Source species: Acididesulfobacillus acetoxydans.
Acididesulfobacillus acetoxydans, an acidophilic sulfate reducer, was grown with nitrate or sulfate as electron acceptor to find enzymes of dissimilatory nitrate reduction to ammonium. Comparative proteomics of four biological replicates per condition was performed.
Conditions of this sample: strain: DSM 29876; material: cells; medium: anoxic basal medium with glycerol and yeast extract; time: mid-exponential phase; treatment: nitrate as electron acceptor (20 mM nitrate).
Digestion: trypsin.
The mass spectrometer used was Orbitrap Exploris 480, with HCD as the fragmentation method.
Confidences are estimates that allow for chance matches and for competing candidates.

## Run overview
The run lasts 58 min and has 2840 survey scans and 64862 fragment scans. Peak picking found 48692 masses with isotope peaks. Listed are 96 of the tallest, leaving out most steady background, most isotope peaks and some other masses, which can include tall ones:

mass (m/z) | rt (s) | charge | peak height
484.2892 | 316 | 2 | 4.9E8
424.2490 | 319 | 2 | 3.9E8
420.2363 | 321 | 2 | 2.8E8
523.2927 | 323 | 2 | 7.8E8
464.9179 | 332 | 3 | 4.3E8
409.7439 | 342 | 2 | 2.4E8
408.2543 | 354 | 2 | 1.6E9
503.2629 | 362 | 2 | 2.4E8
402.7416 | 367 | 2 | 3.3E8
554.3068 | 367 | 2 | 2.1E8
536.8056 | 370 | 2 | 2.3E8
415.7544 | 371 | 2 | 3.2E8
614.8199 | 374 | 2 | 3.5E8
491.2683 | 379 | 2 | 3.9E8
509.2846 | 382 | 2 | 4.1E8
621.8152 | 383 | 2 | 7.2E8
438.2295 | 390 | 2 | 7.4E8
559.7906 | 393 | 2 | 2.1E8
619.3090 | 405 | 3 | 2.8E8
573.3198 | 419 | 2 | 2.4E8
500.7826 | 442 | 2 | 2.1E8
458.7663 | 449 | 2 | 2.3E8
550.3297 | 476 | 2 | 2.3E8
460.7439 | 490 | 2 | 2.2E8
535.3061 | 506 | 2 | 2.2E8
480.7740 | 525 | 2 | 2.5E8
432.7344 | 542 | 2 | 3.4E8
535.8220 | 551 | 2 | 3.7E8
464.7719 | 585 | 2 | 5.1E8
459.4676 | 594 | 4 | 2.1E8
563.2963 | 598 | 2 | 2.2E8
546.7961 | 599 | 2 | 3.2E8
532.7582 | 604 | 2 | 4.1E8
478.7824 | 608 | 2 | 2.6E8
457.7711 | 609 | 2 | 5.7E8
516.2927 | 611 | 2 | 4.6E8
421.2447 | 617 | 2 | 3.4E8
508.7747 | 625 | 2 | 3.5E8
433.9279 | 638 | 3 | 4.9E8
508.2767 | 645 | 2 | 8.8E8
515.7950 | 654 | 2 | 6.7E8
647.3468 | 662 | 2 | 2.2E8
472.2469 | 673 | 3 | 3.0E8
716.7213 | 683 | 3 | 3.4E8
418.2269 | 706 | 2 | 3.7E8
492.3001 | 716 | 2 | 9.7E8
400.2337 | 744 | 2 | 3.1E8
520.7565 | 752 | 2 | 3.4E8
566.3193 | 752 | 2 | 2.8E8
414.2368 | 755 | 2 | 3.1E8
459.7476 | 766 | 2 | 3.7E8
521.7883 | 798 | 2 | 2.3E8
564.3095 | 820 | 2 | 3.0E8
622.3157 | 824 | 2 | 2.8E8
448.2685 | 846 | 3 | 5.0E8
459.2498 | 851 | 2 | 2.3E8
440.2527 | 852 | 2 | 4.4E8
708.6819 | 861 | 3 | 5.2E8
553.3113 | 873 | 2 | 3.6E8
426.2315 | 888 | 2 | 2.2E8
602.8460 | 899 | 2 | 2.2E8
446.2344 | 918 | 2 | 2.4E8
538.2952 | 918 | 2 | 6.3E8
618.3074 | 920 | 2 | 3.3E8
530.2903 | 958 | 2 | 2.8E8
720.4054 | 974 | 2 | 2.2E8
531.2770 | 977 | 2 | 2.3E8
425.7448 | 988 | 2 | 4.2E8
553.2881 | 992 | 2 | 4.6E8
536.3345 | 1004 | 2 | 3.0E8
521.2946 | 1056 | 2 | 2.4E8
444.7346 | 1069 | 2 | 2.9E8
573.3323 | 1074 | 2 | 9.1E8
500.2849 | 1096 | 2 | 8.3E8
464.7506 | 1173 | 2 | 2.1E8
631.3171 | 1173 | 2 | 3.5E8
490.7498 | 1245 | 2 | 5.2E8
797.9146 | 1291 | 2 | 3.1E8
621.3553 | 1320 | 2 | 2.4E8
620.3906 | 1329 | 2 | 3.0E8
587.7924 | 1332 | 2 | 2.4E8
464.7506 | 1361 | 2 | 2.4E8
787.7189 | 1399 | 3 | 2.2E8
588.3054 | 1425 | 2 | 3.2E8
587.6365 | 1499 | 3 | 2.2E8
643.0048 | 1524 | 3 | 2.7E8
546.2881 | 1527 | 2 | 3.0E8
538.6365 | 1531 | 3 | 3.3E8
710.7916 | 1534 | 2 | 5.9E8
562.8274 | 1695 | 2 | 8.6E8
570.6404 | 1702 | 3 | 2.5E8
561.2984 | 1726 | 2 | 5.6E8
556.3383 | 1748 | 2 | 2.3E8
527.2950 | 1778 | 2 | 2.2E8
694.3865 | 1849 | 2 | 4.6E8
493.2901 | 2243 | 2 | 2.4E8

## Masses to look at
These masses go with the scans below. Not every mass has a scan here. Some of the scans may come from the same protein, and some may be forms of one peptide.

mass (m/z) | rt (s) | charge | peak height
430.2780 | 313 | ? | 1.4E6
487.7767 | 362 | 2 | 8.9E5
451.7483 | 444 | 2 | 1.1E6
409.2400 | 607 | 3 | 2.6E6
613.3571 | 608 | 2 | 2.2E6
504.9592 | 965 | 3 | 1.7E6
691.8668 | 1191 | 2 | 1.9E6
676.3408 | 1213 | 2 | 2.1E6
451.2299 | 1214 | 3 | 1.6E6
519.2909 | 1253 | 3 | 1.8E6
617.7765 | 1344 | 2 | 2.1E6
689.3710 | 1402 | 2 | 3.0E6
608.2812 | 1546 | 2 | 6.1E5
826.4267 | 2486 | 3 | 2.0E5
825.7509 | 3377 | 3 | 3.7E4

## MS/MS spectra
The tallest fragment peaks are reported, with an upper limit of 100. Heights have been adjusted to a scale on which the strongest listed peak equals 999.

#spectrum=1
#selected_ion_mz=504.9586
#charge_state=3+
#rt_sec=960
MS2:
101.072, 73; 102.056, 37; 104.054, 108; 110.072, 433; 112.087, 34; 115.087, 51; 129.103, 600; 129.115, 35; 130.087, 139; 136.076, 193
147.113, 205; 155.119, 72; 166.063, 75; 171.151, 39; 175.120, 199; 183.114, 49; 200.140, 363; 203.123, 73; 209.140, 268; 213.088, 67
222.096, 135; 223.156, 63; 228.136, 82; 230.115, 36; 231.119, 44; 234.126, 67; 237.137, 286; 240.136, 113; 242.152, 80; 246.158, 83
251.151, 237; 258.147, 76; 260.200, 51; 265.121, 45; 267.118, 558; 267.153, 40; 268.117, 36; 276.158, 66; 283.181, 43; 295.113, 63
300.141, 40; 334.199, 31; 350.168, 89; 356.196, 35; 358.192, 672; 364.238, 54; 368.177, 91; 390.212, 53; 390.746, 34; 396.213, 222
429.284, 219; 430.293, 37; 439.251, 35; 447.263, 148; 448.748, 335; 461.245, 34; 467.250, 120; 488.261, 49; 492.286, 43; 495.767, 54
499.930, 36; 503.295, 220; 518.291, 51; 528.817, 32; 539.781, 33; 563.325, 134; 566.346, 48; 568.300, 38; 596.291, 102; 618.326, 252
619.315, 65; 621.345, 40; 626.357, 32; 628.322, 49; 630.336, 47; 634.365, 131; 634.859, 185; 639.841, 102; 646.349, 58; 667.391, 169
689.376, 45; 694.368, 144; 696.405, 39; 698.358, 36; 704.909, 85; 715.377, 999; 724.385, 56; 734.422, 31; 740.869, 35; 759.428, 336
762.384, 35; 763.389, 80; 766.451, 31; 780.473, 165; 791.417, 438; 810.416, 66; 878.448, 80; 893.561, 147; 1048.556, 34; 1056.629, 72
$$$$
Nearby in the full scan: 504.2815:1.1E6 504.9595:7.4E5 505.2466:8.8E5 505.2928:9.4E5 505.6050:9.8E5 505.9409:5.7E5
Peptide candidates: {"NLQTYLITHPGKK": 0.99}
Protein: 1,4-alpha-glucan branching enzyme GlgB (glgB, A0A8S0Y483)
Fragment ions:
mz,ion
147.11,y1
429.28,y4
566.35,y5
667.39,y6
334.20,y6++
780.47,y7
390.75,y7++
893.56,y8
1056.63,y9
528.82,y9++
228.14,b2
356.20,b3
129.10,y1-H2O
130.09,y1-NH3
634.37,y11-H2O++
634.86,y11-NH3++
715.38,b6-H2O
200.14,a2
283.18,int(PGK)
101.07,Imm-Q
110.07,Imm-H
136.08,Imm-Y
Probably mixed in: HVMVEKPMAMTLK, 3+, precursor 505.60. Ions: b2 237.14, y2 260.20, b3 368.18, b4 467.25, y4 492.29, y5 563.33, b5 596.29, y6 694.37, b6 724.39, y7 791.42, y9 1048.56

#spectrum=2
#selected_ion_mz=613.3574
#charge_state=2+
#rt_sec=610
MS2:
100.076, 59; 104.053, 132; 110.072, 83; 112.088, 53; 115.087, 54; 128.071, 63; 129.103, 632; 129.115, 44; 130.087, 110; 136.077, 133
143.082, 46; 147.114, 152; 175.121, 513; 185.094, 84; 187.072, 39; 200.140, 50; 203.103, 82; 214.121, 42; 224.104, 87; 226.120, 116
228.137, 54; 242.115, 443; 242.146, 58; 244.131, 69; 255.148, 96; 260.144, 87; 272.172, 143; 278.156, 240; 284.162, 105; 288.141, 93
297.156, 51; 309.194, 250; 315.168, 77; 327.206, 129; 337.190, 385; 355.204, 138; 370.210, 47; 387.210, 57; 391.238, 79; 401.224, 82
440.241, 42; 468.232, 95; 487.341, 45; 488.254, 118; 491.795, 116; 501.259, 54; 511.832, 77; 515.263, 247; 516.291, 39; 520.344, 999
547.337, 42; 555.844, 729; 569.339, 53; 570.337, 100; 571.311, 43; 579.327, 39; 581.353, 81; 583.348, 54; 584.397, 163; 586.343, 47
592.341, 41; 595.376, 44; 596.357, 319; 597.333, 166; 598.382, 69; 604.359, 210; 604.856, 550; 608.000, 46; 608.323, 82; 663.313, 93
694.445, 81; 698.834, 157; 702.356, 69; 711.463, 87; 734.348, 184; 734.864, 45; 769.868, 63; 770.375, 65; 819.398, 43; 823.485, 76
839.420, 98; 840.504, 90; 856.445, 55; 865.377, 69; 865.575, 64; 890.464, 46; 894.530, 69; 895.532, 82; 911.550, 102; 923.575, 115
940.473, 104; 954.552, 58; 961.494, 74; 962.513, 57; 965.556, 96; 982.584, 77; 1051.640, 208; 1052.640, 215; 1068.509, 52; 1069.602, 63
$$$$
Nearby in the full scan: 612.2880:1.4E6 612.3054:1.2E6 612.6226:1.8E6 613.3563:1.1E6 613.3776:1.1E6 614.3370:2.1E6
Peptide candidates: {"DKAAELGLRPR": 0.99}
Protein: Acetyl-CoA acetyltransferase (DEACI_1943, A0A8S0W7Y6)
Fragment ions:
mz,ion
175.12,y1
272.17,y2
598.38,y5
711.46,y6
840.50,y7
911.55,y8
982.58,y9
491.80,y9++
555.84,y10++
244.13,b2
315.17,b3
954.55,b9
255.15,y2-NH3
581.35,y5-NH3
694.45,y6-NH3
823.49,y7-NH3
894.53,y8-NH3
965.56,y9-NH3
547.34,y10-NH3++
226.12,b2-H2O
297.16,b3-H2O
604.36,precursor-H2O++
604.86,precursor-NH3++
112.09,Imm-R-NH3
129.12,Imm-R

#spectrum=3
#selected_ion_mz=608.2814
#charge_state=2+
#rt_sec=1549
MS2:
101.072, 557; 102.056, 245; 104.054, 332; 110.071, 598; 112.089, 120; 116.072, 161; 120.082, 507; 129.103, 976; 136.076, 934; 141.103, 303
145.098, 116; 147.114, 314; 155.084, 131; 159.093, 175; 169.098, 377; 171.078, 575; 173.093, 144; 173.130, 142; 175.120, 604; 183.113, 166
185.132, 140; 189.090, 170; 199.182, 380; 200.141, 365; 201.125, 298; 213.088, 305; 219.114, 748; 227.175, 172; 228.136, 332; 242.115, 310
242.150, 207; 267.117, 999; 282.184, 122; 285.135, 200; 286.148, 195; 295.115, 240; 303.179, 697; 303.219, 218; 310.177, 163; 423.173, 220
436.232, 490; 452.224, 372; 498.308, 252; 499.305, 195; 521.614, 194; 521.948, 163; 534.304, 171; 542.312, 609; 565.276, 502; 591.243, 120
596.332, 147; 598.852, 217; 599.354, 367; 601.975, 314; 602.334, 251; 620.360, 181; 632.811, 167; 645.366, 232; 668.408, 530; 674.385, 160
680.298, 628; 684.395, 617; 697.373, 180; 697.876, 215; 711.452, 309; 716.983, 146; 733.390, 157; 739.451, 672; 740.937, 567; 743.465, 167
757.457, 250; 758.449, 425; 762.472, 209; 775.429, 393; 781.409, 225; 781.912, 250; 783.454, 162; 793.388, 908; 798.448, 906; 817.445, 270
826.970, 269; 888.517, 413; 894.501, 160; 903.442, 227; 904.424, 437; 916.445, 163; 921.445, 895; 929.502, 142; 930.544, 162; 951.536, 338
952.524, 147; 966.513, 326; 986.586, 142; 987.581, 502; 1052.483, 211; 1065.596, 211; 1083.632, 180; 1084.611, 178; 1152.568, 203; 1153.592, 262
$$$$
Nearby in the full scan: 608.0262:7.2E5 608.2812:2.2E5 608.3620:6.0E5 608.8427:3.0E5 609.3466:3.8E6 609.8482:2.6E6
Peptide candidates: {"YMQLDFDQR": 0.99}
Protein: 1,4-alpha-glucan branching enzyme GlgB (glgB, A0A8S0Y483)
Fragment ions:
mz,ion
175.12,y1
303.18,y2
565.28,y4
680.30,y5
793.39,y6
921.45,y7
1052.48,y8
295.12,b2
423.17,b3
903.44,y7-H2O
904.42,y7-NH3
452.22,y7-H2O++
267.12,a2
101.07,Imm-Q
104.05,Imm-M
112.09,Imm-R-NH3
120.08,Imm-F
136.08,Imm-Y

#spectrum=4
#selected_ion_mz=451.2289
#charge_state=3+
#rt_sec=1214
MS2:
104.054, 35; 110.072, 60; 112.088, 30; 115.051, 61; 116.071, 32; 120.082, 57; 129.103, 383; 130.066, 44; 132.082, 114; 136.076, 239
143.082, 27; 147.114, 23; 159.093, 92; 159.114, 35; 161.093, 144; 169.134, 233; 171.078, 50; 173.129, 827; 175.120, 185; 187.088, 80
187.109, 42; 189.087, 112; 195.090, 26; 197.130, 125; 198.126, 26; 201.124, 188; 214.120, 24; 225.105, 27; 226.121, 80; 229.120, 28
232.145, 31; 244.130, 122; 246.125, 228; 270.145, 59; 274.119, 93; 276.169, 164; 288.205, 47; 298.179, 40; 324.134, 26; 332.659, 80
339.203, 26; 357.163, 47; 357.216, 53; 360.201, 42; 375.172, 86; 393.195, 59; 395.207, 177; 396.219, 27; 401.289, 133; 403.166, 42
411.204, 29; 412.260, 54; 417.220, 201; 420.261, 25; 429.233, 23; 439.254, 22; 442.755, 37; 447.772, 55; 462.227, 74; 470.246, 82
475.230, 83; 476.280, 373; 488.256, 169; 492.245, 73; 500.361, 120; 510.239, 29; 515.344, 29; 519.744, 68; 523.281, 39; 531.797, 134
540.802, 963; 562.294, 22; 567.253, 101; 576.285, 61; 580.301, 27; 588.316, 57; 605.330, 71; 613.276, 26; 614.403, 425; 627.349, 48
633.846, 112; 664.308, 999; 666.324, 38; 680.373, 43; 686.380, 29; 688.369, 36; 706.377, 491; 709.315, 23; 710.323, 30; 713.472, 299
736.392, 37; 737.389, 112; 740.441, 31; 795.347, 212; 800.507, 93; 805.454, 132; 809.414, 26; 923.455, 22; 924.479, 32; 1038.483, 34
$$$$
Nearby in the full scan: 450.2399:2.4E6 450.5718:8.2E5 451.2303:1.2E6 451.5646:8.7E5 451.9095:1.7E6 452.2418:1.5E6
Peptide candidates: {"SLIDKMPGDYGR": 0.99}
Protein: 1,4-alpha-glucan branching enzyme GlgB (glgB, A0A8S0Y483)
Fragment ions:
mz,ion
175.12,y1
232.15,y2
395.21,y3
510.24,y4
567.25,y5
664.31,y6
332.66,y6++
795.35,y7
923.46,y8
462.23,y8++
1038.48,y9
519.74,y9++
576.29,y10++
201.12,b2
429.23,b4
688.37,b6
470.25,b9-H2O++
173.13,a2
357.22,int(IDK)
375.17,int(DKM)
488.26,int(IDKM)
104.05,Imm-M
112.09,Imm-R-NH3
136.08,Imm-Y
Probably mixed in: TSVNVLLR, 2+, precursor 451.28. Ions: b2 189.09, y2 288.21, y3 401.29, y4 500.36, y5 614.40, y6 713.47, y7 800.51

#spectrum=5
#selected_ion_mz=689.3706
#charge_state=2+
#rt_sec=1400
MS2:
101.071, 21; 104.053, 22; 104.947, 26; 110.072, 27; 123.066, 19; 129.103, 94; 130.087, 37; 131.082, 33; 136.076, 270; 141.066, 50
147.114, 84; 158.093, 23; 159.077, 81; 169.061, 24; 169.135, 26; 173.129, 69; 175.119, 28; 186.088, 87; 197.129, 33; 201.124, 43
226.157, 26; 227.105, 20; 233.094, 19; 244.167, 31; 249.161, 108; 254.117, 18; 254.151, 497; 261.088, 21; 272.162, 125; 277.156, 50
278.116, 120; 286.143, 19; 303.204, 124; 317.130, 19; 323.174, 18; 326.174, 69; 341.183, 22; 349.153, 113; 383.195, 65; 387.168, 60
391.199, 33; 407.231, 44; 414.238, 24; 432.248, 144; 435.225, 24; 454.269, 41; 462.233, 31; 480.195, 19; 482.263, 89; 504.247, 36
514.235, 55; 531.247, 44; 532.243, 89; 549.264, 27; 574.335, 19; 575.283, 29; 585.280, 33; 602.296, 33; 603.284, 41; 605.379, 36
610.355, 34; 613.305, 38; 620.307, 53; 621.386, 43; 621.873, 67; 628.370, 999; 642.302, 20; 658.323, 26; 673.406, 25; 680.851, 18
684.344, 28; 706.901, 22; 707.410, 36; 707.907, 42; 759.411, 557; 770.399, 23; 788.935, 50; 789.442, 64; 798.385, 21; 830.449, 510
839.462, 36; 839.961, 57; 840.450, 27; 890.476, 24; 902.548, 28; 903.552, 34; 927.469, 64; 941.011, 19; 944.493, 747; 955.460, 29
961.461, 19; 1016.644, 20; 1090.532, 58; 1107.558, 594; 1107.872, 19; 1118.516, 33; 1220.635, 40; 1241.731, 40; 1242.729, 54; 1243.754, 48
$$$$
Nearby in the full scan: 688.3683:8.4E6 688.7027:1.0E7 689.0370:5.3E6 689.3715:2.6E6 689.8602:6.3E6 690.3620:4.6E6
Peptide candidates: no peptide assigned

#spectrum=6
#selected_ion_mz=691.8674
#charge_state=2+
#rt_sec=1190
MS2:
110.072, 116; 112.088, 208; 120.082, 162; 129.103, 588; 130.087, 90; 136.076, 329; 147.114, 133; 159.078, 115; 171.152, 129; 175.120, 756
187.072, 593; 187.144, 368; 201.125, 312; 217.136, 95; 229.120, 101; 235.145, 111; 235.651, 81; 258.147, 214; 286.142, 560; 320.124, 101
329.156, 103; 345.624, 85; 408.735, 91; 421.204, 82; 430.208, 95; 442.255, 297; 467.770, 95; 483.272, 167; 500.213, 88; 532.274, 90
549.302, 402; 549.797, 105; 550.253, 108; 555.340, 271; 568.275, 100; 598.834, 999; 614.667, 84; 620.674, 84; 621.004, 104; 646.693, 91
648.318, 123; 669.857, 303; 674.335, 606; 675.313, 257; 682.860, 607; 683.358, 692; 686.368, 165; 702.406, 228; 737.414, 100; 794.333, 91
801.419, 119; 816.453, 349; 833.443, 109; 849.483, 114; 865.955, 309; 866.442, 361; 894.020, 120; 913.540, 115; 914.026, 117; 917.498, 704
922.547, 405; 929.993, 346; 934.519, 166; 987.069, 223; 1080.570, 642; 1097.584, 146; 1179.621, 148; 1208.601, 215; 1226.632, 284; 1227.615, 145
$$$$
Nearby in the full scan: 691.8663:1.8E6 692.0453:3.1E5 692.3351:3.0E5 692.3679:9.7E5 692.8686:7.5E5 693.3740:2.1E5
Peptide candidates: {"GEVYTNFIQRR": 0.99}
Protein: Biotin carboxylase (DEACI_2501, A0A8S0WZR5)
Fragment ions:
mz,ion
175.12,y1
934.52,y7
467.77,y7++
1097.58,y8
549.30,y8++
598.83,y9++
187.07,b2
286.14,b3
550.25,b5
1208.60,b10
442.26,y3-NH3
555.34,y4-NH3
702.41,y5-NH3
816.45,y6-NH3
408.74,y6-NH3++
917.50,y7-NH3
1080.57,y8-NH3
1179.62,y9-NH3
794.33,b7-NH3
159.08,a2
258.15,a3
682.86,precursor-H2O++
683.36,precursor-NH3++
201.13,int(EV-CO)
229.12,int(EV)
112.09,Imm-R-NH3
120.08,Imm-F
136.08,Imm-Y

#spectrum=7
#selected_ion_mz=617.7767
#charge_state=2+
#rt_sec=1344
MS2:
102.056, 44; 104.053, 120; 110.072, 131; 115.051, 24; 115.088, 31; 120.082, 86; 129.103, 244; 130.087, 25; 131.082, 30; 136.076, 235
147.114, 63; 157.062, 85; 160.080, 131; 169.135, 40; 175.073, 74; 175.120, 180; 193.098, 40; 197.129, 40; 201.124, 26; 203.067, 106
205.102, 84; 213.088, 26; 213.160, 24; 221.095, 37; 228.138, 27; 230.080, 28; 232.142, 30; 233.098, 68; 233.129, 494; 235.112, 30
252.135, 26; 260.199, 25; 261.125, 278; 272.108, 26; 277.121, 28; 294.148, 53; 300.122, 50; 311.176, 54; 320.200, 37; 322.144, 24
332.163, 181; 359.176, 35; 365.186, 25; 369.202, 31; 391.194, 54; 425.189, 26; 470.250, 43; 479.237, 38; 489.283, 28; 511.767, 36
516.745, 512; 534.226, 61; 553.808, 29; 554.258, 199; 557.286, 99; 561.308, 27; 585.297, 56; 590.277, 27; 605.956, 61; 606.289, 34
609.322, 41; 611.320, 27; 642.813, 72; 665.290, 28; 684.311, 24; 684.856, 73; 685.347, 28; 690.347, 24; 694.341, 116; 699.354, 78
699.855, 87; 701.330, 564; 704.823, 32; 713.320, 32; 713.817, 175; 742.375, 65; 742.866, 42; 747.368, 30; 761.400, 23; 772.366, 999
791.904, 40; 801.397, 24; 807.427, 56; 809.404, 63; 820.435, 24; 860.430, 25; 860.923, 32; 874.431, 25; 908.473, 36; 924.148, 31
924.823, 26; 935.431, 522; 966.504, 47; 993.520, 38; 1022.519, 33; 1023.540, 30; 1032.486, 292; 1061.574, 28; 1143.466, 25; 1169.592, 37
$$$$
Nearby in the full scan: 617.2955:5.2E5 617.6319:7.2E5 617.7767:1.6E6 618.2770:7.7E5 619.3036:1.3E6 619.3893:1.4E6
Peptide candidates: {"SDPYAFYSER": 0.99}
Protein: 1,4-alpha-glucan branching enzyme GlgB (glgB, A0A8S0Y483)
Fragment ions:
mz,ion
175.12,y1
391.19,y3
554.26,y4
701.33,y5
772.37,y6
935.43,y7
1032.49,y8
516.75,y8++
203.07,b2
300.12,b3
534.23,b5
175.07,a2
213.09,int(DP)
233.13,int(PY-CO)
261.13,int(PY)
332.16,int(PYA)
102.06,Imm-E
120.08,Imm-F
136.08,Imm-Y
Probably mixed in: MTGYLDFNTLHSTHGR, 3+, precursor 617.30. Ions: y2 232.14, b2 233.10, y3 369.20, y4 470.25, y5 557.29, y6 694.34, y7 807.43, y8 908.47, y9 1022.52, y10 1169.59

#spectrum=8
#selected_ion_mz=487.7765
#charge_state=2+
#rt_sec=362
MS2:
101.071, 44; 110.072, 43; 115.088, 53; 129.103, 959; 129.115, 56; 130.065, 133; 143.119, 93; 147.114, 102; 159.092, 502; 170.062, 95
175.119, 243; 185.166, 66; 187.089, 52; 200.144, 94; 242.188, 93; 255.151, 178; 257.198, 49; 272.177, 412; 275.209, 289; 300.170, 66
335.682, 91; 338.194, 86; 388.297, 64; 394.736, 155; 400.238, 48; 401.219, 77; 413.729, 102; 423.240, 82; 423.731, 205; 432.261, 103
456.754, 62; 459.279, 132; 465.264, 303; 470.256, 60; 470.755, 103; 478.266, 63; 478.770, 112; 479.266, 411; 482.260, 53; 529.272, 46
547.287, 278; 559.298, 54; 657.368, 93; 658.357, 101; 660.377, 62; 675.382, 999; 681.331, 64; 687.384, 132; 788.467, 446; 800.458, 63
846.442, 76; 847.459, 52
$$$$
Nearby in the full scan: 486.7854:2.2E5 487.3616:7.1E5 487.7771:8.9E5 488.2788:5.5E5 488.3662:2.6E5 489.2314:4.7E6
Peptide candidates: {"WLKDREK": 0.99}
Protein: 1,4-alpha-glucan branching enzyme GlgB (glgB, A0A8S0Y483)
Fragment ions:
mz,ion
147.11,y1
432.26,y3
547.29,y4
675.38,y5
338.19,y5++
788.47,y6
394.74,y6++
300.17,b2
129.10,y1-H2O
529.27,y4-H2O
657.37,y5-H2O
658.36,y5-NH3
272.18,a2
478.77,precursor-H2O++
479.27,precursor-NH3++
242.19,int(LK)
129.12,Imm-R
159.09,Imm-W

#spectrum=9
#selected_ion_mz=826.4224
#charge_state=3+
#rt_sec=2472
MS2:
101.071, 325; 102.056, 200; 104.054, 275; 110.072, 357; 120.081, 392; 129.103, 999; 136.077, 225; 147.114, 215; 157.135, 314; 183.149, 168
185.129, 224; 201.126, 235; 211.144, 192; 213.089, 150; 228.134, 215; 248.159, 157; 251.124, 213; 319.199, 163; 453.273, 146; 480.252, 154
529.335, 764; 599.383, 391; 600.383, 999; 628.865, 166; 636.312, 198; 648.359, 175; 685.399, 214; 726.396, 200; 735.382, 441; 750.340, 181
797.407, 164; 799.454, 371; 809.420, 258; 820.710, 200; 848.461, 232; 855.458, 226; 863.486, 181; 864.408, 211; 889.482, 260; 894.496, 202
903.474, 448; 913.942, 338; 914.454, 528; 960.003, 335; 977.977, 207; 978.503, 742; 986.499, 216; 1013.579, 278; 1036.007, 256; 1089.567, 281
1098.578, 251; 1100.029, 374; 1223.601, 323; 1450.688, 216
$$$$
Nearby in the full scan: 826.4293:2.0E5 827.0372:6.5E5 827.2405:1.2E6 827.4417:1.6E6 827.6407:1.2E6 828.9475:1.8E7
Peptide candidates: none found
Part of the spectrum fits: LQEHQVLMEDVQKGGLLQETEQDLLDKFSLHPLATK, 5+, precursor 827.04. Ions: y1 147.11, y2 248.16, y3 319.20, y5 529.34, b5 636.31, b6 735.38, b7 848.46, y9 1013.58

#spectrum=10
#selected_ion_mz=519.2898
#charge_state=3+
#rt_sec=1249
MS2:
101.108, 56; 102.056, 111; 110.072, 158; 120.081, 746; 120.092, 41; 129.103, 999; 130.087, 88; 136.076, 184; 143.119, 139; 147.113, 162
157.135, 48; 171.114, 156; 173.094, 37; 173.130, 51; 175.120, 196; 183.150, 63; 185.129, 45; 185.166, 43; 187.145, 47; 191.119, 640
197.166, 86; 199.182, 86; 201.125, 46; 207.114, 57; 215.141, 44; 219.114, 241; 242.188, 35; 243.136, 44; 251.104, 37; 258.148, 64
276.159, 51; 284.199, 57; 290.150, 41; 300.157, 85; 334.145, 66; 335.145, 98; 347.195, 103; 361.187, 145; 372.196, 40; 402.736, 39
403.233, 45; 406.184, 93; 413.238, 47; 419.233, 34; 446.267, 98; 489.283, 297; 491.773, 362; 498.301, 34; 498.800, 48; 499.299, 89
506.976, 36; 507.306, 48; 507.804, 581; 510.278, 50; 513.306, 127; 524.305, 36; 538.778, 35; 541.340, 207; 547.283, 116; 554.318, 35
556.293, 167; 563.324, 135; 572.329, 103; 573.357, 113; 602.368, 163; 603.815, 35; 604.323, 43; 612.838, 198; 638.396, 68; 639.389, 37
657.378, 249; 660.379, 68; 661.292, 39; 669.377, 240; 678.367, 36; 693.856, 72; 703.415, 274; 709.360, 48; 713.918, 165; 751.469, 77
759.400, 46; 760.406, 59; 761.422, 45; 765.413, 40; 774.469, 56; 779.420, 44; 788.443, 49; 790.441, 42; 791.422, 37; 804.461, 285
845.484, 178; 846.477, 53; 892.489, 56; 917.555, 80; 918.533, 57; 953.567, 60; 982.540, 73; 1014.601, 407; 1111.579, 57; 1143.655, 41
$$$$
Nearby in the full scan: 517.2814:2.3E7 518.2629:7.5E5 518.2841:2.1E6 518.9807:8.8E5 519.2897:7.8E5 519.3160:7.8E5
Peptide candidates: {"AFLIEHGQTIVAEK": 0.99}
Protein: Negative regulator of genetic competence (DEACI_0239, A0A8S0Y094)
Fragment ions:
mz,ion
147.11,y1
276.16,y2
347.20,y3
446.27,y4
788.44,y7
845.48,y8
982.54,y9
491.77,y9++
1111.58,y10
556.29,y10++
612.84,y11++
669.38,y12++
219.11,b2
129.10,y1-H2O
130.09,y1-NH3
258.15,y2-H2O
541.34,y5-H2O
604.32,y11-NH3++
660.38,y12-H2O++
547.28,b10-NH3++
191.12,a2
284.20,int(IVA)
300.16,int(VAE)
101.11,Imm-K
102.06,Imm-E
110.07,Imm-H
120.08,Imm-F
Probably mixed in: KLGLEPLTTLKADR, 3+, precursor 518.98. Ions: y1 175.12, b2 242.19, y2 290.15, y3 361.19, y4 489.28, y5 602.37, b6 638.40, y6 703.42, y7 804.46, y8 917.56, y9 1014.60

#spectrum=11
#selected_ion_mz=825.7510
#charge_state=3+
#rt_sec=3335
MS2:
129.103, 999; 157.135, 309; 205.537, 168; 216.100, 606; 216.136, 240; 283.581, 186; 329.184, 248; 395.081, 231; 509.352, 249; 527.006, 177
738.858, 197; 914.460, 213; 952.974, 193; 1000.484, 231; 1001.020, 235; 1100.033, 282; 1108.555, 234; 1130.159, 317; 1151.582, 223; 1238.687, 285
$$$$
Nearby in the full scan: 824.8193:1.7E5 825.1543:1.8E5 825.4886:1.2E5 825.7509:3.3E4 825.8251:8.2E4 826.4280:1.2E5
Peptide candidates: unknown

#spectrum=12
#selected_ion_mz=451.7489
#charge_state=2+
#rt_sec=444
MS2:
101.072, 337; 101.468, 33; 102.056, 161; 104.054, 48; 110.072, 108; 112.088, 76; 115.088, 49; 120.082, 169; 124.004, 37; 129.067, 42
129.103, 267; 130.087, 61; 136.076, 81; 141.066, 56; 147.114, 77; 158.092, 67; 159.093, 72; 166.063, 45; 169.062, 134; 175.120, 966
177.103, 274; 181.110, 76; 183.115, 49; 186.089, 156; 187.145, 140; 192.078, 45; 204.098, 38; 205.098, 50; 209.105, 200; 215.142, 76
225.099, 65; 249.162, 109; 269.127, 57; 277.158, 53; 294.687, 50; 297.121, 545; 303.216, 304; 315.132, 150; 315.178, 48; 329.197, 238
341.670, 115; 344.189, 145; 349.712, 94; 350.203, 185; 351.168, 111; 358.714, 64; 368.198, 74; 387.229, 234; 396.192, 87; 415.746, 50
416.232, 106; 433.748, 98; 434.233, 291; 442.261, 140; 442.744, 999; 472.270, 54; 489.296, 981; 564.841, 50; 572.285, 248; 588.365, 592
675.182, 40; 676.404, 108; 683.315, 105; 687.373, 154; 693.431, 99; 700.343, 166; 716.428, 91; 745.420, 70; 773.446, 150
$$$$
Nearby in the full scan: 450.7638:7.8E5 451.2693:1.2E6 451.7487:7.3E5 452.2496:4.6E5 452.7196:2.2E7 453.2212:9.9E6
Peptide candidates: {"EGQVWKR": 0.99}
Protein: 1,4-alpha-glucan branching enzyme GlgB (glgB, A0A8S0Y483)
Fragment ions:
mz,ion
175.12,y1
303.22,y2
489.30,y3
588.37,y4
294.69,y4++
716.43,y5
358.71,y5++
773.45,y6
387.23,y6++
315.13,b3
158.09,y1-NH3
472.27,y3-NH3
350.20,y5-NH3++
169.06,b2-H2O
297.12,b3-H2O
396.19,b4-H2O
102.06,a1
442.74,precursor-H2O++
186.09,int(GQ)
101.07,Imm-Q
112.09,Imm-R-NH3
159.09,Imm-W

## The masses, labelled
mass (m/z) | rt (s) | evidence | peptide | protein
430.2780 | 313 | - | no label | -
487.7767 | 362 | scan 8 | WLKDREK | glgB
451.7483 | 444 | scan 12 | EGQVWKR | glgB
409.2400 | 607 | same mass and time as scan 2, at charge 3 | DKAAELGLRPR | Acetyl-CoA acetyltransferase (A0A8S0W7Y6)
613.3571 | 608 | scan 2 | DKAAELGLRPR | Acetyl-CoA acetyltransferase (A0A8S0W7Y6)
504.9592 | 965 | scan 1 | NLQTYLITHPGKK | glgB
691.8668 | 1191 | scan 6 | GEVYTNFIQRR | Biotin carboxylase (A0A8S0WZR5)
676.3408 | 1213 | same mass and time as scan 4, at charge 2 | SLIDKMPGDYGR | glgB
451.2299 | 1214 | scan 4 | SLIDKMPGDYGR | glgB
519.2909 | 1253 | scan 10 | AFLIEHGQTIVAEK | Negative regulator of genetic competence (A0A8S0Y094)
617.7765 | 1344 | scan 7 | SDPYAFYSER | glgB
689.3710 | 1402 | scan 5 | no label | -
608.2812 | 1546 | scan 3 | YMQLDFDQR | glgB
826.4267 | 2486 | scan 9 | no label | -
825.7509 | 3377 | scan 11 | no label | -

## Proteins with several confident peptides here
- Scans 1, 3, 4, 7, 8 and 12: 6 peptides of 1,4-alpha-glucan branching enzyme GlgB (glgB, A0A8S0Y483). These scans cover residues 105-114, 135-141, 318-324, 392-400, 434-445 and 452-464 of its 634 residues.